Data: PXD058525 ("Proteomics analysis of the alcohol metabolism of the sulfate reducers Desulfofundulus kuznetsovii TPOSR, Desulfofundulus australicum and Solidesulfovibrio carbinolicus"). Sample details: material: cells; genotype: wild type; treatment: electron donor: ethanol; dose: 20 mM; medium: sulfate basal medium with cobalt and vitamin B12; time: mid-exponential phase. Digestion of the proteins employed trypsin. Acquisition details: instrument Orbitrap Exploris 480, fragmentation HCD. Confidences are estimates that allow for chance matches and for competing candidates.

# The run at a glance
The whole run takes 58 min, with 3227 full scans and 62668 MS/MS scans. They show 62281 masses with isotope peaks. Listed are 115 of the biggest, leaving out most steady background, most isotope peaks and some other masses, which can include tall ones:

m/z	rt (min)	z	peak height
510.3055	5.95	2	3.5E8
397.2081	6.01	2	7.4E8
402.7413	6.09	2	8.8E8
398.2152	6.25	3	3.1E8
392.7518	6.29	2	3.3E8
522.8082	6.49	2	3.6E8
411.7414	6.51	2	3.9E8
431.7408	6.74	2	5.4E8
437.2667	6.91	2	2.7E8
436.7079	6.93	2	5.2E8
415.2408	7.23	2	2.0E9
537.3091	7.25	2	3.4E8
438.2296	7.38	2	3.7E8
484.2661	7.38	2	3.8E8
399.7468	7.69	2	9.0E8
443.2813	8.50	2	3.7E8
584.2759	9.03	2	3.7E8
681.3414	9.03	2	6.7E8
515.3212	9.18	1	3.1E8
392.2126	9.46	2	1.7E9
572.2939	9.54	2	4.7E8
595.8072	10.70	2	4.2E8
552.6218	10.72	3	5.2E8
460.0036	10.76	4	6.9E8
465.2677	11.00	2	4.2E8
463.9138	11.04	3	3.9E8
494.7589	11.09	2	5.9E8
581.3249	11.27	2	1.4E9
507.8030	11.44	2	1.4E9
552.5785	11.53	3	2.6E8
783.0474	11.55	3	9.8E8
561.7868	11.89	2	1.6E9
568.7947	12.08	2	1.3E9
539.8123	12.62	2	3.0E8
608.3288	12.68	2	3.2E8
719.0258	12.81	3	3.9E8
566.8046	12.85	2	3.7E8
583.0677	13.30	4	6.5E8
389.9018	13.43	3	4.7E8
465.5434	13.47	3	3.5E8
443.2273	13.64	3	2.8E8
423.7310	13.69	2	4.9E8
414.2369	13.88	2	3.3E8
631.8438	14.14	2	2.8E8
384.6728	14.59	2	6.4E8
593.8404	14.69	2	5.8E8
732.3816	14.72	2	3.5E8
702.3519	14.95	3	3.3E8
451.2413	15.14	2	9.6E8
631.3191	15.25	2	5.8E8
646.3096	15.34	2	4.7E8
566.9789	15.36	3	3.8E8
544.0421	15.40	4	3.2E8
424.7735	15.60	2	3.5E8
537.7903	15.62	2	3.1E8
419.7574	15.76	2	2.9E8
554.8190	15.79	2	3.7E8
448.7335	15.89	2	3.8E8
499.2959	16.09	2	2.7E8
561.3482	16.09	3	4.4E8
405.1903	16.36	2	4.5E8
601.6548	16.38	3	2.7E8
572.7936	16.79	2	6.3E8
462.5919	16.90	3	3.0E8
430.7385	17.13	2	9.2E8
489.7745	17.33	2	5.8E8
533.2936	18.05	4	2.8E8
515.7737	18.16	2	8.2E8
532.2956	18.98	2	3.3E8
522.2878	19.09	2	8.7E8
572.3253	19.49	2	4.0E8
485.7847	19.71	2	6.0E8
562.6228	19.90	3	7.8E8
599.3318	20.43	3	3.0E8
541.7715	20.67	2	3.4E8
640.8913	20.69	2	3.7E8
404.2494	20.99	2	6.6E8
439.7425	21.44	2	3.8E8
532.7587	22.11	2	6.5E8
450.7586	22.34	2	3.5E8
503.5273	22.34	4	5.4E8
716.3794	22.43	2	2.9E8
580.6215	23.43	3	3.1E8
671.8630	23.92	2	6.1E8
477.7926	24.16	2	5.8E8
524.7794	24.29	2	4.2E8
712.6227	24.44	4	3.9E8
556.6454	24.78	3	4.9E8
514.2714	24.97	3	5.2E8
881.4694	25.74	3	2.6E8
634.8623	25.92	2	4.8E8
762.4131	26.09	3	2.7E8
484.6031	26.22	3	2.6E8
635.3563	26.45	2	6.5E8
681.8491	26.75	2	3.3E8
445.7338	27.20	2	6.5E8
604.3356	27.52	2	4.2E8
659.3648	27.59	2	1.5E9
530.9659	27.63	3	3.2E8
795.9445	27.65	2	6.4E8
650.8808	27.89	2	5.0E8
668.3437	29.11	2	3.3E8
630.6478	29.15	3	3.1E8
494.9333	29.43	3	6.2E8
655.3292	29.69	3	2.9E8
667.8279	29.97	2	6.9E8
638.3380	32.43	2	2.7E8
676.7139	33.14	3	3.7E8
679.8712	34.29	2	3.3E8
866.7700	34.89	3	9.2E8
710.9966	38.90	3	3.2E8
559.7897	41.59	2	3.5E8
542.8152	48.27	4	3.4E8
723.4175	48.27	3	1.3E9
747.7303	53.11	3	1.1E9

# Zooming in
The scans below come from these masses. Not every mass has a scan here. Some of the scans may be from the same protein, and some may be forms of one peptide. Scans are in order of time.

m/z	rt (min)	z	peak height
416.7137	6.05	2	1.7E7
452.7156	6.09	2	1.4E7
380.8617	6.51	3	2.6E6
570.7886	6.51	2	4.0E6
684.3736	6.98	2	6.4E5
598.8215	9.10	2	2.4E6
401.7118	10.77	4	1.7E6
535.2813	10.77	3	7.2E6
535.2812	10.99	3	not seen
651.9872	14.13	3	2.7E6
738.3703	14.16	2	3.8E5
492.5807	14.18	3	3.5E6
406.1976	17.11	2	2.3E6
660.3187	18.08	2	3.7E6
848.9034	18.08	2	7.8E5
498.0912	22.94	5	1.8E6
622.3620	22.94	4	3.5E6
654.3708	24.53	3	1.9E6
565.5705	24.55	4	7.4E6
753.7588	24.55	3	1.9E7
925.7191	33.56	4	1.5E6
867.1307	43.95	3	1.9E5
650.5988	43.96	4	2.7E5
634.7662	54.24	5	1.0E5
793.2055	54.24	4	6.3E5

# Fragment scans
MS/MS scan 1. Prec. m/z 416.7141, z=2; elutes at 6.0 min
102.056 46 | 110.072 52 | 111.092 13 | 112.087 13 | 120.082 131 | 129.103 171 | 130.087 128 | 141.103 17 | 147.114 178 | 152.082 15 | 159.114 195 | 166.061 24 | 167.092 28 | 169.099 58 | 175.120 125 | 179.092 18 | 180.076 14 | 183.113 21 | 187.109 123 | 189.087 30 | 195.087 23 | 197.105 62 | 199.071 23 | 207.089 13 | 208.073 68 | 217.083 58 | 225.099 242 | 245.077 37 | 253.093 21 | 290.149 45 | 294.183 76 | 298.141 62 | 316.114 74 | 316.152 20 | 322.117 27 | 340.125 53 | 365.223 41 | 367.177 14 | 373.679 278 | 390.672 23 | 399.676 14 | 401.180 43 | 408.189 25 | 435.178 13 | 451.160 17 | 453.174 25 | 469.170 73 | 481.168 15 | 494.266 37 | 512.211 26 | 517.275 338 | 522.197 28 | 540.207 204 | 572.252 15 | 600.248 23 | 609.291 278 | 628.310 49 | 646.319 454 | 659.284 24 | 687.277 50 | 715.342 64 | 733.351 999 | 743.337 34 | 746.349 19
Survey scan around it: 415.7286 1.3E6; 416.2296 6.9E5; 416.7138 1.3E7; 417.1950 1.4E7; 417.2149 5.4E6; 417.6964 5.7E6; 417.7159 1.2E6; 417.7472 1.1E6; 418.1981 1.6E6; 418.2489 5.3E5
Peak annotations: 102.056 -> imm. E | 112.087 -> imm. R-17 | 159.114 -> a2 | 169.099 -> b2-18 | 175.120 -> y1 | 187.109 -> b2 | 189.087 -> internal SE-28 | 199.071 -> internal SE-18 | 217.083 -> internal SE | 290.149 -> y2 | 298.141 -> b3-18 | 316.152 -> b3 | 367.177 -> y6(2+) | 401.180 -> y3-17 | 517.275 -> y4 | 628.310 -> y5-18 | 646.319 -> y5 | 715.342 -> y6-18 | 733.351 -> y6
ID: VSEVQDR
Chance of being right: 0.99
Other possibilities: none
Protein: Translation initiation factor IF-2 (infB, A0A4P6HNW6, Solidesulfovibrio carbinolicus)
Another precursor seems to contribute: SHDEAFK (2+), giving 147.114 -> y1 | 225.099 -> b2 | 294.183 -> y2 | 340.125 -> b3 | 365.223 -> y3 | 469.170 -> b4 | 494.266 -> y4 | 540.207 -> b5 | 609.291 -> y5 | 687.277 -> b6 | 746.349 -> y6

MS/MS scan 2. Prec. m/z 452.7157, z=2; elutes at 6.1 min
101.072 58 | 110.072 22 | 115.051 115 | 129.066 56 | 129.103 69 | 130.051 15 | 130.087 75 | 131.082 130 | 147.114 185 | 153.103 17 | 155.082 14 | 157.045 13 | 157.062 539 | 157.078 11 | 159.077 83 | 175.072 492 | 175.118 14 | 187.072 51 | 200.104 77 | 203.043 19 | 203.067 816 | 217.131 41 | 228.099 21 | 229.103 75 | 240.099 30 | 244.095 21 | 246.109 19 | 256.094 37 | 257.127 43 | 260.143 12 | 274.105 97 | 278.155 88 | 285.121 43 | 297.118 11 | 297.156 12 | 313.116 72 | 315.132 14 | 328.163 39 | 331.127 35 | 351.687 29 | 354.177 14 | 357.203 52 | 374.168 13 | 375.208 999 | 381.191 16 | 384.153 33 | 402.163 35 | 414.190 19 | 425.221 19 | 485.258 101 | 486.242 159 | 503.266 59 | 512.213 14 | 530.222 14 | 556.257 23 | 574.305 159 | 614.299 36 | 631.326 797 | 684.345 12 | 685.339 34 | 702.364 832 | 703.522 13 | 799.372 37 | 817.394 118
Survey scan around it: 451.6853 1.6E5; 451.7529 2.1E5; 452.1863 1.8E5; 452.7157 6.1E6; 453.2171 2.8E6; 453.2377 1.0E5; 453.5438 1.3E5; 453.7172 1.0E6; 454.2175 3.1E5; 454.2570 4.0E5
Peak annotations: 101.072 -> imm. Q | 129.066 -> internal AG | 129.103 -> y1-18 | 130.087 -> y1-17 | 147.114 -> y1 | 159.077 -> internal DA-28 | 175.072 -> a2 | 187.072 -> internal DA | 200.104 -> internal AQ | 203.067 -> b2 | 229.103 -> internal PM | 244.095 -> internal DAG | 246.109 -> a3 | 256.094 -> b3-18 | 257.127 -> internal GAQ | 260.143 -> y2-18 | 274.105 -> b3 | 278.155 -> y2 | 297.156 -> internal AQP | 313.116 -> b4-18 | 315.132 -> internal DAGA | 328.163 -> internal AGAQ | 331.127 -> b4 | 351.687 -> y7(2+) | 354.177 -> internal GAQP | 374.168 -> a5 | 375.208 -> y3 | 384.153 -> b5-18 | 402.163 -> b5 | 485.258 -> y4-18 | 486.242 -> y4-17 | 503.266 -> y4 | 512.213 -> b6-18 | 530.222 -> b6 | 574.305 -> y5 | 614.299 -> y6-17 | 631.326 -> y6 | 685.339 -> y7-17 | 702.364 -> y7 | 817.394 -> y8
ID: SDAGAQPMK
Chance of being right: 0.99
Other possibilities: none
Protein: Translation initiation factor IF-2 (infB, A0A4P6HNW6, Solidesulfovibrio carbinolicus)

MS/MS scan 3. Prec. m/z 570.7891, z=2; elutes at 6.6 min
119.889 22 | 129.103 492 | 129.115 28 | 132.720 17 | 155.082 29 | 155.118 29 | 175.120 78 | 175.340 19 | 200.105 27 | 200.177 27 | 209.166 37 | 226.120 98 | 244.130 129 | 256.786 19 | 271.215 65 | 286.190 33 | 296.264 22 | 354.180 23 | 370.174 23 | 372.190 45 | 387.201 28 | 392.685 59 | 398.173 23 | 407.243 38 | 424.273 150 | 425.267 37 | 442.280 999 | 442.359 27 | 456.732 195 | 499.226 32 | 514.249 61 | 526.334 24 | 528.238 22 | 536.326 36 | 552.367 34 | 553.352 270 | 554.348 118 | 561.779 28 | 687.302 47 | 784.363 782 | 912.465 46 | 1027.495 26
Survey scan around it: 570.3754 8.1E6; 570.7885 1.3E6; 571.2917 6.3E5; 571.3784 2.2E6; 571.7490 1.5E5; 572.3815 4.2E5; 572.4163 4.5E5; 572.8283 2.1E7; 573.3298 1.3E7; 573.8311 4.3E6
Peak annotations: 129.115 -> imm. R | 175.120 -> y1 | 370.174 -> y3-17 | 387.201 -> y3 | 392.685 -> y7(2+) | 456.732 -> y8(2+) | 514.249 -> y9(2+) | 561.779 -> parent-18(2+) | 687.302 -> y6 | 784.363 -> y7 | 912.465 -> y8 | 1027.495 -> y9
ID: IDKPDANPDR
Chance of being right: 0.99
Other possibilities: none
Protein: Translation initiation factor IF-2 (infB, A0A4P6HNW6, Solidesulfovibrio carbinolicus)

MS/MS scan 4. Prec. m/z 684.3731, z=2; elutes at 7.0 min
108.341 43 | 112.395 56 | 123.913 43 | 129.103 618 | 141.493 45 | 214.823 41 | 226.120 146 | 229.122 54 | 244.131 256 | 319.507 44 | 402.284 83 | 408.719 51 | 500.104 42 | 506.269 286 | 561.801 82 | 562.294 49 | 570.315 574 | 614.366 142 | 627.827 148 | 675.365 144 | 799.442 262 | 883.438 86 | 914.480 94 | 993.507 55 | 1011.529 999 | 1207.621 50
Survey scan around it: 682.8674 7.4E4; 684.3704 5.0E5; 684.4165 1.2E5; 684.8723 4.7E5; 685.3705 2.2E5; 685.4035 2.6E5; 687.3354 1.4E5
Relative to scan 3, the neutral mass is about 227.17 Da heavier. Moved by the same mass, divided by the ion's charge: scan 3's y1 to 402.284 (y3 here), y3 to 614.366 (y5 here), y6 to 914.480 (y8 here), y7 to 1011.529 (y9 here), y7(2+) to 506.269 (y9(2+) here).
Peak annotations: 129.103 -> y1-18 | 229.122 -> b2 | 244.131 -> internal DK | 402.284 -> y3 | 506.269 -> y9(2+) | 561.801 -> y10-17(2+) | 570.315 -> y10(2+) | 614.366 -> y5 | 627.827 -> y11(2+) | 675.365 -> parent-18(2+) | 799.442 -> y7 | 914.480 -> y8 | 993.507 -> y9-18 | 1011.529 -> y9
ID: IDKPDANPDRVK
Chance of being right: 0.99
Other possibilities: none
Protein: Translation initiation factor IF-2 (infB, A0A4P6HNW6, Solidesulfovibrio carbinolicus)

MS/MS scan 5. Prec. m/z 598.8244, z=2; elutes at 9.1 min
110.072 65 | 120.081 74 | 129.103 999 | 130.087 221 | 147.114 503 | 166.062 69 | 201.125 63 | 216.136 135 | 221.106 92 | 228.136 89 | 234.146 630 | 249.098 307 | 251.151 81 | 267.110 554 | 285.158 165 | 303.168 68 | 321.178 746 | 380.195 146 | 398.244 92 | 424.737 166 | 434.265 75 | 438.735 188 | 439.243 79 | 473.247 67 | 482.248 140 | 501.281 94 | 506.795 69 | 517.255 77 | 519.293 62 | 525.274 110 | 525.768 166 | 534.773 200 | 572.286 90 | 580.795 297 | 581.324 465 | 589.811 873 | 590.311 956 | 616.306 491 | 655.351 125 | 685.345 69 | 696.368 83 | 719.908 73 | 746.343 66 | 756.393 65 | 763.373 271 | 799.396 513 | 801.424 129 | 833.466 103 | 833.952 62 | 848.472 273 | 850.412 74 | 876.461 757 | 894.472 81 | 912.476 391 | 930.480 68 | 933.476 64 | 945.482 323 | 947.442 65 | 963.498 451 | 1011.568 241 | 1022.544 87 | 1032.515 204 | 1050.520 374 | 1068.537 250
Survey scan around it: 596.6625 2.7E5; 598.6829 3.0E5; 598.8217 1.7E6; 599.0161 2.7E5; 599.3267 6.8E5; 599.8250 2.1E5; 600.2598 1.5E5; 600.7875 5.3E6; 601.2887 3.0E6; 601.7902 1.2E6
Peak annotations: 120.081 -> imm. F | 129.103 -> y1-18 | 130.087 -> y1-17 | 147.114 -> y1 | 201.125 -> internal LS | 216.136 -> y2-18 | 234.146 -> y2 | 303.168 -> y3-18 | 321.178 -> y3 | 434.265 -> y4 | 438.735 -> b7(2+) | 473.247 -> b8-18(2+) | 482.248 -> b8(2+) | 501.281 -> b4 | 517.255 -> b9-17(2+) | 525.768 -> b9(2+) | 534.773 -> y9(2+) | 589.811 -> parent-18(2+) | 590.311 -> parent-17(2+) | 616.306 -> b5 | 746.343 -> b6-17 | 763.373 -> b6 | 848.472 -> a7 | 876.461 -> b7 | 945.482 -> b8-18 | 963.498 -> b8 | 1032.515 -> b9-18 | 1050.520 -> b9 | 1068.537 -> y9
ID: KTRDDFLSSK
Chance of being right: 0.90
Other possibilities: none
Protein: Translation initiation factor IF-2 (infB, A0A4P6HNW6, Solidesulfovibrio carbinolicus)

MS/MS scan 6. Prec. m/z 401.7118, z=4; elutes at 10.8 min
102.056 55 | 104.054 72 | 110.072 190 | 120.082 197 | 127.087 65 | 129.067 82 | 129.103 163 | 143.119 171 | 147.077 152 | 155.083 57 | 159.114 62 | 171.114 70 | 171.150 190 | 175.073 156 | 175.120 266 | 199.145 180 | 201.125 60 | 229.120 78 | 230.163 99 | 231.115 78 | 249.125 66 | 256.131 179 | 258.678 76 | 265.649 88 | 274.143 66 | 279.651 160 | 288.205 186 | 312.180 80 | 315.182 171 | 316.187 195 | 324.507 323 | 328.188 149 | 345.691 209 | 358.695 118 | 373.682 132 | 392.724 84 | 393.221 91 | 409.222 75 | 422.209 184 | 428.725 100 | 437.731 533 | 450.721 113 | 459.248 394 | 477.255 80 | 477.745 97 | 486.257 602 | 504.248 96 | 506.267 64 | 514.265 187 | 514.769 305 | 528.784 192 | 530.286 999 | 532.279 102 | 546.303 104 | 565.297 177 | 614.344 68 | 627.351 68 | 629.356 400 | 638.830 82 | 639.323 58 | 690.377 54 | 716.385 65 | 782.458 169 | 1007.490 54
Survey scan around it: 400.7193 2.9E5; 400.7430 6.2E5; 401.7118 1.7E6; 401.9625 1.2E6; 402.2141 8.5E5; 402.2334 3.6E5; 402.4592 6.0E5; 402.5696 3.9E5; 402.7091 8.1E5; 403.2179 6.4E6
Peak annotations: 102.056 -> imm. E | 120.082 -> imm. F | 129.103 -> y1-18 | 171.150 -> a2 | 199.145 -> b2 | 230.163 -> y3(2+) | 256.131 -> internal TGP | 316.187 -> y5(2+) | 324.507 -> y9(3+) | 328.188 -> b3 | 409.222 -> y7(2+) | 428.725 -> y8-18(2+) | 437.731 -> y8(2+) | 477.255 -> y9-18(2+) | 477.745 -> y9-17(2+) | 486.257 -> y9(2+) | 514.769 -> y10(2+) | 565.297 -> y11(2+) | 614.344 -> y5-17 | 638.830 -> y12(2+)
ID: VVEFTGPGADGDRRK
Chance of being right: 0.99
Other possibilities: none
Protein: Translation initiation factor IF-2 (infB, A0A4P6HNW6, Solidesulfovibrio carbinolicus)

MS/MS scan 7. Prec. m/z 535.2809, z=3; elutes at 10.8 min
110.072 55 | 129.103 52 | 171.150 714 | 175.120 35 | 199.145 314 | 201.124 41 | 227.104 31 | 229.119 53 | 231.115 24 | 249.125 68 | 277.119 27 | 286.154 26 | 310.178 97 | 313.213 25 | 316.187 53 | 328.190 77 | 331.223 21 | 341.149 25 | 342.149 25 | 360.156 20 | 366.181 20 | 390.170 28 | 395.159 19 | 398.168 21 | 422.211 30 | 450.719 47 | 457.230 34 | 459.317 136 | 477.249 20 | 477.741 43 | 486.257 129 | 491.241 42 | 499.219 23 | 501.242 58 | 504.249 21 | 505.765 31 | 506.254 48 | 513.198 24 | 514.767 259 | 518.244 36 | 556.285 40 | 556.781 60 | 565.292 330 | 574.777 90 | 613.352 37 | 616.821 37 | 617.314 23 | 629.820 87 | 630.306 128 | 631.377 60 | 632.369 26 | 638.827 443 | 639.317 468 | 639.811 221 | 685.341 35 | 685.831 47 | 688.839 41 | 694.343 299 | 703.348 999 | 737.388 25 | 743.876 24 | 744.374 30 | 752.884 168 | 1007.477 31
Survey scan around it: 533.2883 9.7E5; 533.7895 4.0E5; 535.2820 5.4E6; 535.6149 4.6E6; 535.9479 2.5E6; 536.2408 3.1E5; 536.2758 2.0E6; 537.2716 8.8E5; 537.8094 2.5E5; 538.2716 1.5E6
The same neutral mass as scan 6, in a different charge state and at about the same time. Shared peaks include that scan's b2, b3, y5(2+), y9(2+), y10(2+), y11(2+) and y12(2+).
Peak annotations: 129.103 -> y1-18 | 171.150 -> a2 | 199.145 -> b2 | 201.124 -> internal VE-28 | 229.119 -> internal VE | 231.115 -> internal FT-18 | 249.125 -> internal FT | 277.119 -> internal EF | 310.178 -> b3-18 | 313.213 -> internal RR | 316.187 -> y5(2+) | 328.190 -> b3 | 341.149 -> internal PGAD | 398.168 -> internal PGADG | 459.317 -> y3 | 477.249 -> y9-18(2+) | 477.741 -> y9-17(2+) | 486.257 -> y9(2+) | 505.765 -> y10-18(2+) | 506.254 -> y10-17(2+) | 513.198 -> internal PGADGD | 514.767 -> y10(2+) | 556.285 -> y11-18(2+) | 556.781 -> y11-17(2+) | 565.292 -> y11(2+) | 613.352 -> y5-18 | 629.820 -> y12-18(2+) | 638.827 -> y12(2+) | 694.343 -> y13-18(2+) | 703.348 -> y13(2+) | 743.876 -> y14-18(2+) | 744.374 -> y14-17(2+) | 752.884 -> y14(2+)
ID: VVEFTGPGADGDRRK
Chance of being right: 0.99
Other possibilities: none
Protein: Translation initiation factor IF-2 (infB, A0A4P6HNW6, Solidesulfovibrio carbinolicus)

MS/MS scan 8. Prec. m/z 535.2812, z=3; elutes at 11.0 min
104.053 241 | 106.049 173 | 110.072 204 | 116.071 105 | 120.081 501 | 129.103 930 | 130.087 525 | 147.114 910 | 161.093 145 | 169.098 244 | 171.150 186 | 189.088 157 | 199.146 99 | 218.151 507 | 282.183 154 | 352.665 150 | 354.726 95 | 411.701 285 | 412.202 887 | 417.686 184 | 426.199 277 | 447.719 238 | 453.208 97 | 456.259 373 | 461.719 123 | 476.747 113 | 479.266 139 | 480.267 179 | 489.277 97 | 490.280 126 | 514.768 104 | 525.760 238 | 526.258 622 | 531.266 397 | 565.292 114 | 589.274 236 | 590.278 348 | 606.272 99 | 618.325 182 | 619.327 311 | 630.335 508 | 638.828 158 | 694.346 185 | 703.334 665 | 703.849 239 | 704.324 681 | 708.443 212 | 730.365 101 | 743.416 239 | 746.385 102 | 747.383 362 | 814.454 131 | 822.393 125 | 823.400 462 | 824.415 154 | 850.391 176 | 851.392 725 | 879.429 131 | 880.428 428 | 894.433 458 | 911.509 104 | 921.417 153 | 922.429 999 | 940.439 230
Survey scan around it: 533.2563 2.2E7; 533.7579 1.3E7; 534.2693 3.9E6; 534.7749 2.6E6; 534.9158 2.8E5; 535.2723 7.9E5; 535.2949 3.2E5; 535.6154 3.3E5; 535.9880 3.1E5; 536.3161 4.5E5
Same precursor as scan 7 and at about the same time. Shared peaks include scan 7's b2, y10(2+), y11(2+) and y12(2+).
Peak annotations: 120.081 -> imm. F | 129.103 -> y1-18 | 130.087 -> y1-17 | 147.114 -> y1 | 171.150 -> a2 | 199.146 -> b2 | 514.768 -> y10(2+) | 565.292 -> y11(2+) | 638.828 -> y12(2+) | 694.346 -> y13-18(2+) | 746.385 -> y6
ID: VVEFTGPGADGDRRK
Chance of being right: 0.99
Other possibilities: none
Protein: Translation initiation factor IF-2 (infB, A0A4P6HNW6, Solidesulfovibrio carbinolicus)

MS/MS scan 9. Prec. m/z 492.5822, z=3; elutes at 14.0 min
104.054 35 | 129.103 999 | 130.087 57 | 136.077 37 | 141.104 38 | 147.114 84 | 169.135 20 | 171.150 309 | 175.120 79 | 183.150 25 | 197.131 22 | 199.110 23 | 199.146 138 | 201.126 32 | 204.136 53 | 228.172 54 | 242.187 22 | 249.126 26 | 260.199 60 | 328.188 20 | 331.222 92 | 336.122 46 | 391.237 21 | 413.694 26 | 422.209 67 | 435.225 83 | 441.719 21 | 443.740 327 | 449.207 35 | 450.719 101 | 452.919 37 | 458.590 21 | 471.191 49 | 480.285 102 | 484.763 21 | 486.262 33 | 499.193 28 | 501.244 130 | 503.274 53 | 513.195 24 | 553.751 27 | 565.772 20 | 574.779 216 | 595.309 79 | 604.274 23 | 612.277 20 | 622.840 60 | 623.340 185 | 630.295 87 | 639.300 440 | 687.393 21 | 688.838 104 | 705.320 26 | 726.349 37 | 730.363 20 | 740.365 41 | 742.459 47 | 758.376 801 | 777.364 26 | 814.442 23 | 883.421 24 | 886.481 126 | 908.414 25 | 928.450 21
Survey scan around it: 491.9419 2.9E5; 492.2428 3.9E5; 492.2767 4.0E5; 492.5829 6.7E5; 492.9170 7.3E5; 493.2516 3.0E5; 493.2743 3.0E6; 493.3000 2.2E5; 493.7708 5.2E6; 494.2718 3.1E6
Relative to scan 6, this peptide measures about 128.09 Da lighter. Recurring here: that scan's b2 and b3. Shifted by that mass, divided by the ion's charge: scan 6's y9(2+) to 422.209 (y8(2+) here), y10(2+) to 450.719 (y9(2+) here), y11(2+) to 501.244 (y10(2+) here), y12(2+) to 574.779 (y11(2+) here).
Peak annotations: 171.150 -> a2 | 175.120 -> y1 | 199.146 -> b2 | 328.188 -> b3 | 331.222 -> y2 | 413.694 -> y8-17(2+) | 422.209 -> y8(2+) | 441.719 -> y9-18(2+) | 450.719 -> y9(2+) | 501.244 -> y10(2+) | 503.274 -> y4 | 513.195 -> internal PGADGD | 565.772 -> y11-18(2+) | 574.779 -> y11(2+) | 630.295 -> y12-18(2+) | 639.300 -> y12(2+) | 688.838 -> y13(2+)
ID: VVEFTGPGADGDRR
Chance of being right: 0.99
Other possibilities: none
Protein: Translation initiation factor IF-2 (infB, A0A4P6HNW6, Solidesulfovibrio carbinolicus)

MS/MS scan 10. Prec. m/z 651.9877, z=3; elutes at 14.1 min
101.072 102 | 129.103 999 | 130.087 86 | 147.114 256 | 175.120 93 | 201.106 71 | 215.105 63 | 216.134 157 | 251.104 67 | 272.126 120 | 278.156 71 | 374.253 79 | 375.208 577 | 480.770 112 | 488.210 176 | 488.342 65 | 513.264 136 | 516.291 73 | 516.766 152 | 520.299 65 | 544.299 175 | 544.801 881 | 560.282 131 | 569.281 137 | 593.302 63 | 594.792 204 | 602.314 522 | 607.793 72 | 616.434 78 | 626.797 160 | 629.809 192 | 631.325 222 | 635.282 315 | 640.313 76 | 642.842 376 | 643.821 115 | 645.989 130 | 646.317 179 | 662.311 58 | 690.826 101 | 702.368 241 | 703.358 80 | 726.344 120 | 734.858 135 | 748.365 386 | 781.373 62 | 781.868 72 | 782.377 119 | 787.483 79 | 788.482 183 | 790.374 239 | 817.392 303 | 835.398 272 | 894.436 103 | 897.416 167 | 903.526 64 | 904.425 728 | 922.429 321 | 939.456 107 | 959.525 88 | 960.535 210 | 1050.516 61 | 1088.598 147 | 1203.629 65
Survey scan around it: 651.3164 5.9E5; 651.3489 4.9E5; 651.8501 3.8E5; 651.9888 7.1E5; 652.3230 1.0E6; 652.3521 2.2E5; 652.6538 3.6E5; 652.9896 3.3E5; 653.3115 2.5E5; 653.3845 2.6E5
Relative to scan 2, the neutral mass is about 1049.52 Da heavier. Shared peaks include scan 2's y1, y2, y3, y6, y7 and y8.
Peak annotations: 101.072 -> imm. Q | 129.103 -> y1-18 | 130.087 -> y1-17 | 147.114 -> y1 | 216.134 -> internal SK | 278.156 -> y2 | 375.208 -> y3 | 488.210 -> b4 | 516.766 -> y10(2+) | 560.282 -> y11(2+) | 569.281 -> b10(2+) | 594.792 -> y12-18(2+) | 626.797 -> b11(2+) | 631.325 -> y6 | 635.282 -> b5 | 645.989 -> parent-18(3+) | 646.317 -> parent-17(3+) | 662.311 -> b12(2+) | 690.826 -> b13(2+) | 702.368 -> y7 | 726.344 -> b14(2+) | 748.365 -> b6 | 781.373 -> b15-18(2+) | 781.868 -> b15-17(2+) | 782.377 -> y15-18(2+) | 790.374 -> b15(2+) | 817.392 -> y8 | 835.398 -> b7 | 894.436 -> a8 | 904.425 -> y9 | 922.429 -> b8 | 1050.516 -> b9
ID: TRDDFLSSKSDAGAQPMK
Chance of being right: 0.99
Other possibilities: none
Protein: Translation initiation factor IF-2 (infB, A0A4P6HNW6, Solidesulfovibrio carbinolicus)

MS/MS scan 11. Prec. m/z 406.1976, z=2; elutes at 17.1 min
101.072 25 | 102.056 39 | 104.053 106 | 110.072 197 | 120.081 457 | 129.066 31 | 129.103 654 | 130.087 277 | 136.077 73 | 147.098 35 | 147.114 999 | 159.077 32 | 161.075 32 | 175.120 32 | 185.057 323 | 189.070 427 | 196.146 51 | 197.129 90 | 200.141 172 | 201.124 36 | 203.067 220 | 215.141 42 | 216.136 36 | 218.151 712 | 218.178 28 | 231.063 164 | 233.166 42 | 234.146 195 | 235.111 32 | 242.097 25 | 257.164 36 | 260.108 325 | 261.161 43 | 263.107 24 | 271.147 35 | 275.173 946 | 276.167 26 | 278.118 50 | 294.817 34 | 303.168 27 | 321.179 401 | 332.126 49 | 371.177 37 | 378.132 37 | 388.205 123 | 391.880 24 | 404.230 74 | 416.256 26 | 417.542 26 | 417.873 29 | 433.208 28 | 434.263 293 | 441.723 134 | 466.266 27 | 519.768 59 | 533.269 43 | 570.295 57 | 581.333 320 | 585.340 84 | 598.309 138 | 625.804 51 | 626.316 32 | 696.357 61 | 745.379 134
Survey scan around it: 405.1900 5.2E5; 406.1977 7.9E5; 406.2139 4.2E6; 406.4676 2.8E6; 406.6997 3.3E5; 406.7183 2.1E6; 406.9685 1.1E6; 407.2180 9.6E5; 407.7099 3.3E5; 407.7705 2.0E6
Relative to scan 5, this peptide measures about 385.25 Da lighter. The peaks in common include scan 5's y1, y2, y3 and y4.
Peak annotations: 120.081 -> imm. F | 129.103 -> y1-18 | 130.087 -> y1-17 | 147.114 -> y1 | 203.067 -> a2 | 216.136 -> y2-18 | 231.063 -> b2 | 234.146 -> y2 | 303.168 -> y3-18 | 321.179 -> y3 | 378.132 -> b3 | 416.256 -> y4-18 | 434.263 -> y4 | 581.333 -> y5 | 696.357 -> y6
ID: DDFLSSK
Chance of being right: 0.99
Other possibilities: none
Protein: Translation initiation factor IF-2 (infB, A0A4P6HNW6, Solidesulfovibrio carbinolicus)

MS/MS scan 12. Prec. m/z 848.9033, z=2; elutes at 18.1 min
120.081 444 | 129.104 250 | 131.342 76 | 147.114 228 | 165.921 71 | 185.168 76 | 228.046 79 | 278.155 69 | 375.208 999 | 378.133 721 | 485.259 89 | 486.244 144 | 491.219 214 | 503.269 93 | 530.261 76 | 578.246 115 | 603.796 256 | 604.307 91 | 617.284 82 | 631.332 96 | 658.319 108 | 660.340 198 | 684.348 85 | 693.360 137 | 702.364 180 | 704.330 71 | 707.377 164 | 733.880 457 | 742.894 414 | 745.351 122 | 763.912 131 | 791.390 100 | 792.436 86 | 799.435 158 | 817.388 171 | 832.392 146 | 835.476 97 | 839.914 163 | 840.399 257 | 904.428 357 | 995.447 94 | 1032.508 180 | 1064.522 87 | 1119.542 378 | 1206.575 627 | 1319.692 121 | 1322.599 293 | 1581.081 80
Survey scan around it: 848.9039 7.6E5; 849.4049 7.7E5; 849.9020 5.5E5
Relative to scan 10, the neutral mass is about 257.15 Da lighter. Recurring here: scan 10's y1, y2, y3, y6, y7, y8 and y9. Moved by the same mass: that scan's b5 to 378.133 (b3 here), b6 to 491.219 (b4 here), b7 to 578.246 (b5 here).
Peak annotations: 120.081 -> imm. F | 129.104 -> y1-18 | 147.114 -> y1 | 278.155 -> y2 | 375.208 -> y3 | 378.133 -> b3 | 485.259 -> y4-18 | 486.244 -> y4-17 | 491.219 -> b4 | 503.269 -> y4 | 578.246 -> b5 | 603.796 -> y12(2+) | 631.332 -> y6 | 660.340 -> y13(2+) | 702.364 -> y7 | 733.880 -> y14(2+) | 791.390 -> y15(2+) | 817.388 -> y8 | 840.399 -> parent-17(2+) | 904.428 -> y9 | 995.447 -> b9 | 1032.508 -> y10 | 1119.542 -> y11 | 1206.575 -> y12 | 1319.692 -> y13 | 1322.599 -> b13
ID: DDFLSSKSDAGAQPMK
Chance of being right: 0.99
Other possibilities: none
Protein: Translation initiation factor IF-2 (infB, A0A4P6HNW6, Solidesulfovibrio carbinolicus)

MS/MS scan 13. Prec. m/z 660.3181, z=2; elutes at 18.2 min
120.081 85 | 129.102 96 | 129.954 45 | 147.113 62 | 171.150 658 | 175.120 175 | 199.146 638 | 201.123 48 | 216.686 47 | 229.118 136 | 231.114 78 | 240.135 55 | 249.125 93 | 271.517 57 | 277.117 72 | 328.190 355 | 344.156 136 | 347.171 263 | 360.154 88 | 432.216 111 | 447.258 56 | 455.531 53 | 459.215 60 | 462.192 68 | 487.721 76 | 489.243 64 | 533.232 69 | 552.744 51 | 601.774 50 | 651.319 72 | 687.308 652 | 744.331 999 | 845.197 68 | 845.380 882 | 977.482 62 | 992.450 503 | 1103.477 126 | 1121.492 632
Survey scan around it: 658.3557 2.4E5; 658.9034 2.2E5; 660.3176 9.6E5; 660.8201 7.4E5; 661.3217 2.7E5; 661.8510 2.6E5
Relative to scan 9, the neutral mass is about 156.10 Da lighter. Shared peaks include that scan's b2, b3 and y1. Moved by the same mass, divided by the ion's charge: that scan's y4 to 347.171 (y3 here), y8(2+) to 344.156 (y7(2+) here).
Peak annotations: 120.081 -> imm. F | 171.150 -> a2 | 175.120 -> y1 | 199.146 -> b2 | 201.123 -> internal VE-28 | 229.118 -> internal VE | 231.114 -> internal FT-18 | 249.125 -> internal FT | 277.117 -> internal EF | 328.190 -> b3 | 344.156 -> y7(2+) | 347.171 -> y3 | 462.192 -> y4 | 487.721 -> y10-18(2+) | 533.232 -> y5 | 552.744 -> y11-17(2+) | 601.774 -> y12-18(2+) | 651.319 -> parent-18(2+) | 687.308 -> y7 | 744.331 -> y8 | 845.380 -> y9 | 992.450 -> y10 | 1103.477 -> y11-18 | 1121.492 -> y11
ID: VVEFTGPGADGDR
Chance of being right: 0.99
Other possibilities: none
Protein: Translation initiation factor IF-2 (infB, A0A4P6HNW6, Solidesulfovibrio carbinolicus)

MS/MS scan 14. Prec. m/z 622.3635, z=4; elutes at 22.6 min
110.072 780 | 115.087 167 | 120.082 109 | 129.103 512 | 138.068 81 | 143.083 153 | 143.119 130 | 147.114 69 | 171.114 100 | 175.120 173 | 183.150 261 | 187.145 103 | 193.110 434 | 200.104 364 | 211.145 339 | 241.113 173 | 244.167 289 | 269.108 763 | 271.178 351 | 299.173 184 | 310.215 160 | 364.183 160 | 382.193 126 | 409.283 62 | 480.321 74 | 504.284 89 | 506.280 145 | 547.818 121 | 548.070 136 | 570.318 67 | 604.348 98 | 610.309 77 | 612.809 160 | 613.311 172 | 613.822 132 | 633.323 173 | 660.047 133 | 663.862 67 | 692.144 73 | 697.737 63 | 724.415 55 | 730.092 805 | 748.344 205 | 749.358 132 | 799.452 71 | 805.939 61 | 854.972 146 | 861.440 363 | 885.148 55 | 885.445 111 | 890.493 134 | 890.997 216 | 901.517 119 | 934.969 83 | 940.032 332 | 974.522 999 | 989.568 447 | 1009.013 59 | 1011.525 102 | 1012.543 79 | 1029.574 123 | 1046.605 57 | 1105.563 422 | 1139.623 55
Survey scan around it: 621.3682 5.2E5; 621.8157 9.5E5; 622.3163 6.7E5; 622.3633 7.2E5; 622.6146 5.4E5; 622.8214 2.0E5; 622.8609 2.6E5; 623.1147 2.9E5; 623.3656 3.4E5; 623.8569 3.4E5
Against scan 4, the neutral mass is about 1118.69 Da heavier. Shared peaks include scan 4's y7, y9 and y10(2+).
Peak annotations: 115.087 -> a2 | 129.103 -> y1-18 | 143.083 -> b2 | 147.114 -> y1 | 200.104 -> b3 | 271.178 -> a4 | 299.173 -> b4 | 310.215 -> internal VPI | 409.283 -> internal VPIV | 480.321 -> internal PIVVA | 570.318 -> y10(2+) | 660.047 -> y18(3+) | 697.737 -> y19(3+) | 730.092 -> y20(3+) | 799.452 -> y7 | 854.972 -> y15(2+) | 890.493 -> y16(2+) | 890.997 -> y16(2+) isotope | 940.032 -> y17(2+) | 989.568 -> y18(2+) | 1011.525 -> y9 | 1139.623 -> y10
ID: AAGVPIVVAVNKIDKPDANPDRVK
Chance of being right: 0.99
Other possibilities: none
Protein: Translation initiation factor IF-2 (infB, A0A4P6HNW6, Solidesulfovibrio carbinolicus)
Another precursor seems to contribute: HMLLDEVTER (2+), giving 175.120 -> y1 | 269.108 -> b2 | 382.193 -> b3 | 504.284 -> y4 | 610.309 -> b5 | 633.323 -> y5 | 861.440 -> y7 | 974.522 -> y8 | 1105.563 -> y9

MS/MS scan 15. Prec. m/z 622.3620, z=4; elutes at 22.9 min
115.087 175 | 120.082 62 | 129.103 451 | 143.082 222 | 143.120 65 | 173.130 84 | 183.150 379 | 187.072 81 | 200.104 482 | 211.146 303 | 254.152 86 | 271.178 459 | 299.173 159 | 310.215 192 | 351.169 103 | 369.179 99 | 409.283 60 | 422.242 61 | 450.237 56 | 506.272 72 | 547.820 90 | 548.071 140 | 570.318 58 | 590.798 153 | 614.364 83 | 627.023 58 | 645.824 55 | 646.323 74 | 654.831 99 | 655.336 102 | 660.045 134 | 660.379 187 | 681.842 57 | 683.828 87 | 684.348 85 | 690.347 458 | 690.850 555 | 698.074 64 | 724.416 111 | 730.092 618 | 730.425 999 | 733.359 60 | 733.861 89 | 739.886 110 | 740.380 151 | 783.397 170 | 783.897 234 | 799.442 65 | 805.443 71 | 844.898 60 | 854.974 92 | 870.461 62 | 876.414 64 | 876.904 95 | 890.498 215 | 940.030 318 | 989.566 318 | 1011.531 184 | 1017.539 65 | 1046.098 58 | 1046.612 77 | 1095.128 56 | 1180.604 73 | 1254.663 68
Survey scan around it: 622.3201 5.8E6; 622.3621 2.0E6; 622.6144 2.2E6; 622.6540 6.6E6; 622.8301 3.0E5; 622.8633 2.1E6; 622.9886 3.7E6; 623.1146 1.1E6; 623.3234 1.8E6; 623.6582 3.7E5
Same precursor as scan 14 and at about the same time. The peaks in common include scan 14's y9, y10(2+), y15(2+), y16(2+), y17(2+), y18(2+), y18(3+) and y20(3+).
Peak annotations: 115.087 -> a2 | 129.103 -> y1-18 | 143.082 -> b2 | 200.104 -> b3 | 254.152 -> internal GVP | 271.178 -> a4 | 299.173 -> b4 | 310.215 -> internal VPI | 409.283 -> internal VPIV | 506.272 -> y9(2+) | 570.318 -> y10(2+) | 614.364 -> y5 | 627.023 -> y17(3+) | 660.045 -> y18(3+) | 660.379 -> y18(3+) isotope | 730.092 -> y20(3+) | 730.425 -> y20(3+) isotope | 799.442 -> y7 | 805.443 -> y14(2+) | 854.974 -> y15(2+) | 890.498 -> y16(2+) | 940.030 -> y17(2+) | 989.566 -> y18(2+) | 1011.531 -> y9 | 1046.098 -> y19(2+) | 1254.663 -> y11
ID: AAGVPIVVAVNKIDKPDANPDRVK
Chance of being right: 0.99
Other possibilities: none
Protein: Translation initiation factor IF-2 (infB, A0A4P6HNW6, Solidesulfovibrio carbinolicus)

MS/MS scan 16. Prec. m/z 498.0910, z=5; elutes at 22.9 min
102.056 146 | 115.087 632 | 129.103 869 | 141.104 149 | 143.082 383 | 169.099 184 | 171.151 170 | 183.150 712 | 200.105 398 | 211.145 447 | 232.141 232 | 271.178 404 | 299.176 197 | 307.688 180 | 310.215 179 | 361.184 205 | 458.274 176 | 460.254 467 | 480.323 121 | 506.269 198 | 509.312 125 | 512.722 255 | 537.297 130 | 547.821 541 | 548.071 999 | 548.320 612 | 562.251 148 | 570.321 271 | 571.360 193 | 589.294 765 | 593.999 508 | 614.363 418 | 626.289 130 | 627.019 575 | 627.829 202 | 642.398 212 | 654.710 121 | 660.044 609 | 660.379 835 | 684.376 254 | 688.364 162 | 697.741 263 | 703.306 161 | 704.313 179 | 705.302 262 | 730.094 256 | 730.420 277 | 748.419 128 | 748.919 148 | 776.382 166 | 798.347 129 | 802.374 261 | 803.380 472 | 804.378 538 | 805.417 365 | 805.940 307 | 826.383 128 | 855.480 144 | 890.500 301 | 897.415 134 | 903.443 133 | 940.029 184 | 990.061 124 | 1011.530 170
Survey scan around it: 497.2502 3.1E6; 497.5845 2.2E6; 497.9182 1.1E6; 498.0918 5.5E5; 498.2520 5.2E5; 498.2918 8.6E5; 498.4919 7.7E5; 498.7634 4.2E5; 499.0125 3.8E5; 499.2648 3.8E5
The same neutral mass as scan 15, in a different charge state and at about the same time. The peaks in common include that scan's y9, y9(2+), y10(2+), y16(2+), y17(2+), y17(3+), y18(3+) and y20(3+).
Peak annotations: 115.087 -> a2 | 129.103 -> y1-18 | 143.082 -> b2 | 200.105 -> b3 | 271.178 -> a4 | 299.176 -> b4 | 307.688 -> y5(2+) | 310.215 -> internal VPI | 458.274 -> y21(5+) | 480.323 -> internal PIVVA | 506.269 -> y9(2+) | 509.312 -> b6 | 537.297 -> y14(3+) | 570.321 -> y10(2+) | 593.999 -> y16(3+) | 614.363 -> y5 | 627.019 -> y17(3+) | 627.829 -> y11(2+) | 660.044 -> y18(3+) | 660.379 -> y18(3+) isotope | 684.376 -> y12(2+) | 697.741 -> y19(3+) | 730.094 -> y20(3+) | 748.419 -> y13(2+) | 748.919 -> y13(2+) isotope | 890.500 -> y16(2+) | 940.029 -> y17(2+) | 1011.530 -> y9
ID: AAGVPIVVAVNKIDKPDANPDRVK
Chance of being right: 0.99
Other possibilities: none
Protein: Translation initiation factor IF-2 (infB, A0A4P6HNW6, Solidesulfovibrio carbinolicus)

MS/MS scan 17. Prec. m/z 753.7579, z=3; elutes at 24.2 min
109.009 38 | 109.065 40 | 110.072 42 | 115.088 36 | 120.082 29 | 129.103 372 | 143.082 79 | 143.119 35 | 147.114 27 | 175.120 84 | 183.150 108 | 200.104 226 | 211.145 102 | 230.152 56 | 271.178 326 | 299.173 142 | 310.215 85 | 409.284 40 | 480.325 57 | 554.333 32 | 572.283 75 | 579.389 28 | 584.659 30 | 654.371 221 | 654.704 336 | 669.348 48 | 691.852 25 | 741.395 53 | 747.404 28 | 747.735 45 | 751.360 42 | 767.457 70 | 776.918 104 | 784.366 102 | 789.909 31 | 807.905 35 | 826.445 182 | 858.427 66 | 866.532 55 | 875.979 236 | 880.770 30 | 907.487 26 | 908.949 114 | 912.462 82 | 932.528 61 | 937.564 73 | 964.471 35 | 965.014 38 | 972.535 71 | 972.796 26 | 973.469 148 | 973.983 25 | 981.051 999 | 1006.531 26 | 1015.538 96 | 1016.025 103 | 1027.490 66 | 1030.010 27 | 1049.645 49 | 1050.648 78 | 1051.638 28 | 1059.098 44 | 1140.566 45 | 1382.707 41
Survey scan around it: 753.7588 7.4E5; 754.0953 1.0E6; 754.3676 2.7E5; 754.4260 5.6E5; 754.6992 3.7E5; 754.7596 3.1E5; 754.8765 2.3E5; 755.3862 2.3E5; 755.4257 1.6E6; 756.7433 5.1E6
Relative to scan 16, the neutral mass is about 227.17 Da lighter. The peaks in common include that scan's b2, b3 and b4. Moved by the same mass, divided by the ion's charge: scan 16's y9 to 784.366 (y7 here), y16(2+) to 776.918 (y14(2+) here), y17(2+) to 826.445 (y15(2+) here).
Peak annotations: 115.088 -> a2 | 143.082 -> b2 | 175.120 -> y1 | 183.150 -> internal PI-28 | 200.104 -> b3 | 211.145 -> internal PI | 271.178 -> a4 | 299.173 -> b4 | 310.215 -> internal VPI | 409.284 -> internal VPIV | 480.325 -> internal PIVVA | 572.283 -> y5 | 579.389 -> internal PIVVAV | 691.852 -> y12(2+) | 741.395 -> y13(2+) | 776.918 -> y14(2+) | 784.366 -> y7 | 826.445 -> y15(2+) | 875.979 -> y16(2+) | 912.462 -> y8 | 932.528 -> y17(2+) | 972.535 -> y18-17(2+) | 981.051 -> y18(2+) | 1027.490 -> y9 | 1059.098 -> y20(2+) | 1140.566 -> y10 | 1382.707 -> y12
ID: AAGVPIVVAVNKIDKPDANPDR
Chance of being right: 0.99
Other possibilities: none
Protein: Translation initiation factor IF-2 (infB, A0A4P6HNW6, Solidesulfovibrio carbinolicus)
Another precursor seems to contribute: TKTDMTAFNQALAVGRPPNVK (3+), giving 147.114 -> y1 | 230.152 -> b2 | 554.333 -> y5 | 767.457 -> y7 | 866.532 -> y8 | 937.564 -> y9 | 1050.648 -> y10

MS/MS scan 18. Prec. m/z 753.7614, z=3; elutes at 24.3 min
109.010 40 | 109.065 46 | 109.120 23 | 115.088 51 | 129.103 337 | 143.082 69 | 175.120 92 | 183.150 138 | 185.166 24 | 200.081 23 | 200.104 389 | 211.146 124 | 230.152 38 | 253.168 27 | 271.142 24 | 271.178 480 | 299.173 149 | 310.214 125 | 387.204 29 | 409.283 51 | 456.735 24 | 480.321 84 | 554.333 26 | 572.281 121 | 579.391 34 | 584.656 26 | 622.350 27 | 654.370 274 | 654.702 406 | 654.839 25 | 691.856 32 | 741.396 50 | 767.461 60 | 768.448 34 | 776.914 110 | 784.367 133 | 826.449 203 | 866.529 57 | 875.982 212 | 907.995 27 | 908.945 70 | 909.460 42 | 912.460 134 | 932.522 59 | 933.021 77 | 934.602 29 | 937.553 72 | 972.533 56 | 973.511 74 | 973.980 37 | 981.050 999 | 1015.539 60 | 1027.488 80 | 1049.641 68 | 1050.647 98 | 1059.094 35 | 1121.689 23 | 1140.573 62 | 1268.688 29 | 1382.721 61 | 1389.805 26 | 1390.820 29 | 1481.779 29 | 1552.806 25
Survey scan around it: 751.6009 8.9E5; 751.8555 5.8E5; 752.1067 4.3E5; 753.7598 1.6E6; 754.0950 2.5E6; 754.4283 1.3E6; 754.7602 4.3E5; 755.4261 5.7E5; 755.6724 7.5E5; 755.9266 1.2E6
The same precursor as scan 17 and at about the same time. The peaks in common include that scan's y12(2+), y13(2+), y14(2+), y15(2+), y16(2+), y17(2+), y18(2+) and y20(2+).
Peak annotations: 115.088 -> a2 | 143.082 -> b2 | 175.120 -> y1 | 183.150 -> internal PI-28 | 200.104 -> b3 | 211.146 -> internal PI | 271.178 -> a4 | 299.173 -> b4 | 310.214 -> internal VPI | 387.204 -> y3 | 409.283 -> internal VPIV | 456.735 -> y8(2+) | 480.321 -> internal PIVVA | 572.281 -> y5 | 579.391 -> internal PIVVAV | 691.856 -> y12(2+) | 741.396 -> y13(2+) | 776.914 -> y14(2+) | 784.367 -> y7 | 826.449 -> y15(2+) | 875.982 -> y16(2+) | 912.460 -> y8 | 932.522 -> y17(2+) | 933.021 -> y17(2+) isotope | 972.533 -> y18-17(2+) | 981.050 -> y18(2+) | 1027.488 -> y9 | 1059.094 -> y20(2+) | 1140.573 -> y10 | 1382.721 -> y12 | 1481.779 -> y13 | 1552.806 -> y14
ID: AAGVPIVVAVNKIDKPDANPDR
Chance of being right: 0.99
Other possibilities: none
Protein: Translation initiation factor IF-2 (infB, A0A4P6HNW6, Solidesulfovibrio carbinolicus)
Another precursor seems to contribute: TKTDMTAFNQALAVGRPPNVK (3+), giving 230.152 -> b2 | 554.333 -> y5 | 767.461 -> y7 | 866.529 -> y8 | 1050.647 -> y10 | 1121.689 -> y11

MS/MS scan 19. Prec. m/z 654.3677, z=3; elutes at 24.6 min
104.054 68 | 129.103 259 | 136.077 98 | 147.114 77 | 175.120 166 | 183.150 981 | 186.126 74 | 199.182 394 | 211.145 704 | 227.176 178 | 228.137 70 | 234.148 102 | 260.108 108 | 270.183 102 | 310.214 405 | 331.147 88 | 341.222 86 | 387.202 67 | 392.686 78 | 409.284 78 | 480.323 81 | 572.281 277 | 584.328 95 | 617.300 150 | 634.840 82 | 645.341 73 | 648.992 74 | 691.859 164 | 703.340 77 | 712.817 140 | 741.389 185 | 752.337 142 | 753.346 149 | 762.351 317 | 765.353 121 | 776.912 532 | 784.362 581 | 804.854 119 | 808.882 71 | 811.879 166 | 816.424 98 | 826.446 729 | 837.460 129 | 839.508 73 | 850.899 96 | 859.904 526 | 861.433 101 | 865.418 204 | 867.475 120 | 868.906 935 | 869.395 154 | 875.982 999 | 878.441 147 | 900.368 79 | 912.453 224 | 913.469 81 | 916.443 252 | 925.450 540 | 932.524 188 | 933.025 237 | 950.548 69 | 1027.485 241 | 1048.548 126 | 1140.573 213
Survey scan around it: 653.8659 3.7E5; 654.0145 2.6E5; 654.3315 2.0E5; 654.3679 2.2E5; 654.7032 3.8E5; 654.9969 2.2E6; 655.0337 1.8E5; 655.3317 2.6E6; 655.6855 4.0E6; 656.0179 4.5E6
Against scan 17, this peptide measures about 298.17 Da lighter. Shared peaks include scan 17's y9, y10, y12(2+), y13(2+), y14(2+), y15(2+), y16(2+) and y17(2+).
Peak annotations: 175.120 -> y1 | 183.150 -> a2 | 211.145 -> b2 | 270.183 -> internal VVA | 310.214 -> b3 | 387.202 -> y3 | 392.686 -> y7(2+) | 409.284 -> b4 | 480.323 -> b5 | 572.281 -> y5 | 634.840 -> y11(2+) | 691.859 -> y12(2+) | 741.389 -> y13(2+) | 776.912 -> y14(2+) | 784.362 -> y7 | 826.446 -> y15(2+) | 867.475 -> y16-17(2+) | 875.982 -> y16(2+) | 912.453 -> y8 | 932.524 -> y17(2+) | 933.025 -> y17(2+) isotope | 1027.485 -> y9 | 1140.573 -> y10
ID: PIVVAVNKIDKPDANPDR
Chance of being right: 0.99
Other possibilities: none
Protein: Translation initiation factor IF-2 (infB, A0A4P6HNW6, Solidesulfovibrio carbinolicus)

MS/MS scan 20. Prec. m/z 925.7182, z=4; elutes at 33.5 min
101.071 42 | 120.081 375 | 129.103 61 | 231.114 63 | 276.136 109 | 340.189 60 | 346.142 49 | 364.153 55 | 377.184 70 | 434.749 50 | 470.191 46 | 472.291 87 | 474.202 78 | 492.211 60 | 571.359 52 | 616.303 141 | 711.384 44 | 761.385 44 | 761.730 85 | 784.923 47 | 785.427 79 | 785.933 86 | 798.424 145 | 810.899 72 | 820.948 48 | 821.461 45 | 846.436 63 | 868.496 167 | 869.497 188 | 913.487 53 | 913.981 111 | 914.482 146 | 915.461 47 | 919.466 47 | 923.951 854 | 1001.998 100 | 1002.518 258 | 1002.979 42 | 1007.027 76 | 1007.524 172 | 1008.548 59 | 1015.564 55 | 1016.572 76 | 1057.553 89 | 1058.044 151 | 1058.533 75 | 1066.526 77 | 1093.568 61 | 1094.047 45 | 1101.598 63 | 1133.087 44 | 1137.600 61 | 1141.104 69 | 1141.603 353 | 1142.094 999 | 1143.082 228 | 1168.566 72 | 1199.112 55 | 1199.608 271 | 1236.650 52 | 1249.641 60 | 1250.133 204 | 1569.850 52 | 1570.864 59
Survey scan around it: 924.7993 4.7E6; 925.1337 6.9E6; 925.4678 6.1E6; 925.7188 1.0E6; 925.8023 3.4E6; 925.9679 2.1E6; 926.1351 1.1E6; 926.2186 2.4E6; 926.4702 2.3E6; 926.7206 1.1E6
Peak annotations: 101.071 -> imm. Q | 120.081 -> imm. F | 340.189 -> internal PIE | 470.191 -> internal PEAGD | 616.303 -> y17(3+) | 711.384 -> b14(2+) | 784.923 -> b15(2+) | 785.427 -> b15(2+) isotope | 785.933 -> b15(2+) 2nd isotope | 798.424 -> b8 | 810.899 -> y15(2+) | 846.436 -> y7 | 923.951 -> y17(2+) | 1001.998 -> y19(2+) | 1002.518 -> y9 | 1008.548 -> b10 | 1066.526 -> y20(2+) | 1101.598 -> y10 | 1137.600 -> b11 | 1168.566 -> y22(2+) | 1236.650 -> b12
ID: IKEAGPAMPIEVQGFEGVPEAGDEFVGVEDEKVAR
Chance of being right: 0.90
Other possibilities: none
Protein: Translation initiation factor IF-2 (infB, A0A4P6HNW6, Solidesulfovibrio carbinolicus)
Another precursor seems to contribute: GAFTDPATWGEAPQKAEFPAEVPSIR (3+), giving 276.136 -> b3 | 377.184 -> b4 | 472.291 -> y4 | 492.211 -> b5 | 571.359 -> y5 | 868.496 -> y8 | 1015.564 -> y9

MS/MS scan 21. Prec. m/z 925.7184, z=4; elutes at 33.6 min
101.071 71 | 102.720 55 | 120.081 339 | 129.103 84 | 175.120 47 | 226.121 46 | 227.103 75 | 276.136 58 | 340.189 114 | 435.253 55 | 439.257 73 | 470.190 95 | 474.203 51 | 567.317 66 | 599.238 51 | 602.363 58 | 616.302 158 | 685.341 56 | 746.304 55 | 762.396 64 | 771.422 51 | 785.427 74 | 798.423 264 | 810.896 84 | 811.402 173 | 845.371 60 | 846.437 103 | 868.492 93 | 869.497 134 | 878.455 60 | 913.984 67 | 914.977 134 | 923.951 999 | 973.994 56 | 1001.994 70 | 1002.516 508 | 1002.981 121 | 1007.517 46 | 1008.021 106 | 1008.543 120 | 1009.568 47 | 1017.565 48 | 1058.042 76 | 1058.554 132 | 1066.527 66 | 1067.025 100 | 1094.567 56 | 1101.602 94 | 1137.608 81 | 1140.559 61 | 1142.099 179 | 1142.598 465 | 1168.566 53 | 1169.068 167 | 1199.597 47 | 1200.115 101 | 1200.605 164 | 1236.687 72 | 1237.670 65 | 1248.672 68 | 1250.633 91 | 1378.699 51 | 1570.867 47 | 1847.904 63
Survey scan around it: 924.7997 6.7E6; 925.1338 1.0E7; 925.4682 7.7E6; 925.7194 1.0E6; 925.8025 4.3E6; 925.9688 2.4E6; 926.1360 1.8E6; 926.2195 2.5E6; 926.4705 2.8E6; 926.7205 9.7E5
Same precursor as scan 20 and at about the same time. Shared peaks include scan 20's y9, y10, y15(2+), y17(2+), y17(3+), y19(2+), y20(2+) and y22(2+).
Peak annotations: 101.071 -> imm. Q | 120.081 -> imm. F | 175.120 -> y1 | 226.121 -> internal AGP | 227.103 -> internal PE | 340.189 -> internal PIE | 439.257 -> internal PIEV | 470.190 -> internal PEAGD | 567.317 -> internal PIEVQ | 599.238 -> internal PEAGDE | 602.363 -> y5 | 616.302 -> y17(3+) | 798.423 -> b8 | 810.896 -> y15(2+) | 846.437 -> y7 | 878.455 -> b9-17 | 923.951 -> y17(2+) | 1001.994 -> y19(2+) | 1002.516 -> y9 | 1008.543 -> b10 | 1066.527 -> y20(2+) | 1067.025 -> b21-18(2+) | 1101.602 -> y10 | 1137.608 -> b11 | 1168.566 -> y22(2+) | 1236.687 -> b12 | 1248.672 -> y11
ID: IKEAGPAMPIEVQGFEGVPEAGDEFVGVEDEKVAR
Chance of being right: 0.90
Other possibilities: none
Protein: Translation initiation factor IF-2 (infB, A0A4P6HNW6, Solidesulfovibrio carbinolicus)

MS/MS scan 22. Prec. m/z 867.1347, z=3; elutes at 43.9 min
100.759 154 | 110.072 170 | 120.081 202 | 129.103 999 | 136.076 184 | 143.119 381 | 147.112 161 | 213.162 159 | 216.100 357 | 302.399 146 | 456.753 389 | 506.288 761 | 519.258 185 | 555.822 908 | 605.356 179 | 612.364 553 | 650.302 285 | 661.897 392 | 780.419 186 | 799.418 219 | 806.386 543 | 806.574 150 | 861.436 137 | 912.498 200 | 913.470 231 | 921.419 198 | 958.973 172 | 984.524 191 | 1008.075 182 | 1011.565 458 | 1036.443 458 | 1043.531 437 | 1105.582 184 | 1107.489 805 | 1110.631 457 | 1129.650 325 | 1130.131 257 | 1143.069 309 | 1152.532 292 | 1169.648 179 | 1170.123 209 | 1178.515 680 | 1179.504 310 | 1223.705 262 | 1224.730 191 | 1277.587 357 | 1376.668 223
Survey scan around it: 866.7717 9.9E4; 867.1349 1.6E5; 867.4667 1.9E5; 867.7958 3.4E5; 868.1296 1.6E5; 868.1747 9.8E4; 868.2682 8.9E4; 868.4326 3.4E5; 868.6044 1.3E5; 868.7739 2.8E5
Peak annotations: 213.162 -> internal IV | 456.753 -> b9(2+) | 506.288 -> b10(2+) | 519.258 -> y4 | 555.822 -> b11(2+) | 612.364 -> b12(2+) | 650.302 -> y5 | 661.897 -> b13(2+) | 799.418 -> b8 | 806.386 -> y7 | 912.498 -> b9 | 921.419 -> y8 | 1011.565 -> b10 | 1036.443 -> y9 | 1107.489 -> y10 | 1110.631 -> b11 | 1178.515 -> y11 | 1223.705 -> b12 | 1277.587 -> y12 | 1376.668 -> y13
ID: ARGAQVTDIVVLVVAADDGVMDQTR
Chance of being right: 0.90
Other possibilities: none
Protein: Translation initiation factor IF-2 (infB, A0A4P6HNW6, Solidesulfovibrio carbinolicus)

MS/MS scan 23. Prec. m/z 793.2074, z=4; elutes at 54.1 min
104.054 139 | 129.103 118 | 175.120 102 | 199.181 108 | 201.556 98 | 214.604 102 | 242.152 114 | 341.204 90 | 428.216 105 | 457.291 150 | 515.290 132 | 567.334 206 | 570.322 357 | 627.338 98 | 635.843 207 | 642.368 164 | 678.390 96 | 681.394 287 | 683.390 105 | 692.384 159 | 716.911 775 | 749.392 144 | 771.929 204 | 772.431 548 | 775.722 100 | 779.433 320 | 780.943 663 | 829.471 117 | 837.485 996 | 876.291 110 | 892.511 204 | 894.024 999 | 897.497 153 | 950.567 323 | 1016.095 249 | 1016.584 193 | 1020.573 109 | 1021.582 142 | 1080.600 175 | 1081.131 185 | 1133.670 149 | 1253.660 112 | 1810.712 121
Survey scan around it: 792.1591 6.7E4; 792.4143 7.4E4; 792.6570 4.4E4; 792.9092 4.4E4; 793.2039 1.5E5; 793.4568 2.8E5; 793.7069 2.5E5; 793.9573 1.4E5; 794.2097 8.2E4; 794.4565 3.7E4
Peak annotations: 104.054 -> imm. M | 175.120 -> y1 | 242.152 -> internal LQ | 428.216 -> internal QAEV | 457.291 -> y4 | 567.334 -> y10(2+) | 570.322 -> b10(2+) | 627.338 -> b11-17(2+) | 635.843 -> b11(2+) | 642.368 -> y6 | 681.394 -> y12(2+) | 683.390 -> b12-18(2+) | 692.384 -> b12(2+) | 716.911 -> y13(2+) | 771.929 -> y14-18(2+) | 772.431 -> y14-17(2+) | 779.433 -> y7 | 780.943 -> y14(2+) | 837.485 -> y15(2+) | 892.511 -> y8 | 894.024 -> y16(2+) | 897.497 -> b8 | 950.567 -> y17(2+) | 1016.095 -> y18(2+) | 1020.573 -> y9 | 1080.600 -> y19(2+) | 1133.670 -> y10 | 1253.660 -> b11-17
ID: QKLGLDELLEMILLQAEVLQLHANPGKR
Chance of being right: 0.99
Other possibilities: none
Protein: Translation initiation factor IF-2 (infB, A0A4P6HNW6, Solidesulfovibrio carbinolicus)

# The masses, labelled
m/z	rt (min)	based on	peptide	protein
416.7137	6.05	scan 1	VSEVQDR	infB
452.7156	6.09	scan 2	SDAGAQPMK	infB
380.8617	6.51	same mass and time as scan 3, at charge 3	IDKPDANPDR	infB
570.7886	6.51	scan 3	IDKPDANPDR	infB
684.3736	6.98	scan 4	IDKPDANPDRVK	infB
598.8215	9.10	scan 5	KTRDDFLSSK	infB
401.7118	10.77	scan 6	VVEFTGPGADGDRRK	infB
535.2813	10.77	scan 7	VVEFTGPGADGDRRK	infB
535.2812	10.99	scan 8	VVEFTGPGADGDRRK	infB
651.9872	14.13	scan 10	TRDDFLSSKSDAGAQPMK	infB
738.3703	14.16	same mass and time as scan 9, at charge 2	VVEFTGPGADGDRR	infB
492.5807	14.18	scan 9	VVEFTGPGADGDRR	infB
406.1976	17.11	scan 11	DDFLSSK	infB
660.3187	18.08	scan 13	VVEFTGPGADGDR	infB
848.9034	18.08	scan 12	DDFLSSKSDAGAQPMK	infB
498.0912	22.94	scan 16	AAGVPIVVAVNKIDKPDANPDRVK	infB
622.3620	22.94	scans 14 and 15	AAGVPIVVAVNKIDKPDANPDRVK	infB
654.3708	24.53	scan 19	PIVVAVNKIDKPDANPDR	infB
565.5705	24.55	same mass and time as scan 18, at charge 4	AAGVPIVVAVNKIDKPDANPDR	infB
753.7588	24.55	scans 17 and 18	AAGVPIVVAVNKIDKPDANPDR	infB
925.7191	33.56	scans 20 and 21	IKEAGPAMPIEVQGFEGVPEAGDEFVGVEDEKVAR	infB
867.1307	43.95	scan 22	ARGAQVTDIVVLVVAADDGVMDQTR	infB
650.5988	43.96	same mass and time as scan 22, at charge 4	ARGAQVTDIVVLVVAADDGVMDQTR	infB
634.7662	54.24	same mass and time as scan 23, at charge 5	QKLGLDELLEMILLQAEVLQLHANPGKR	infB
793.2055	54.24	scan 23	QKLGLDELLEMILLQAEVLQLHANPGKR	infB

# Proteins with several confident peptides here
- Scans 1, 2, 3, 4, 5, 6, 7, 8, 9, 10, 11, 12, 13, 14, 15, 16, 17, 18, 19, 20, 21, 22 and 23: 17 peptides of Translation initiation factor IF-2 (infB, A0A4P6HNW6, Solidesulfovibrio carbinolicus). These scans cover residues 323-337, 347-353, 365-383, 535-559, 567-590, 616-643 and 696-730 of its 968 residues.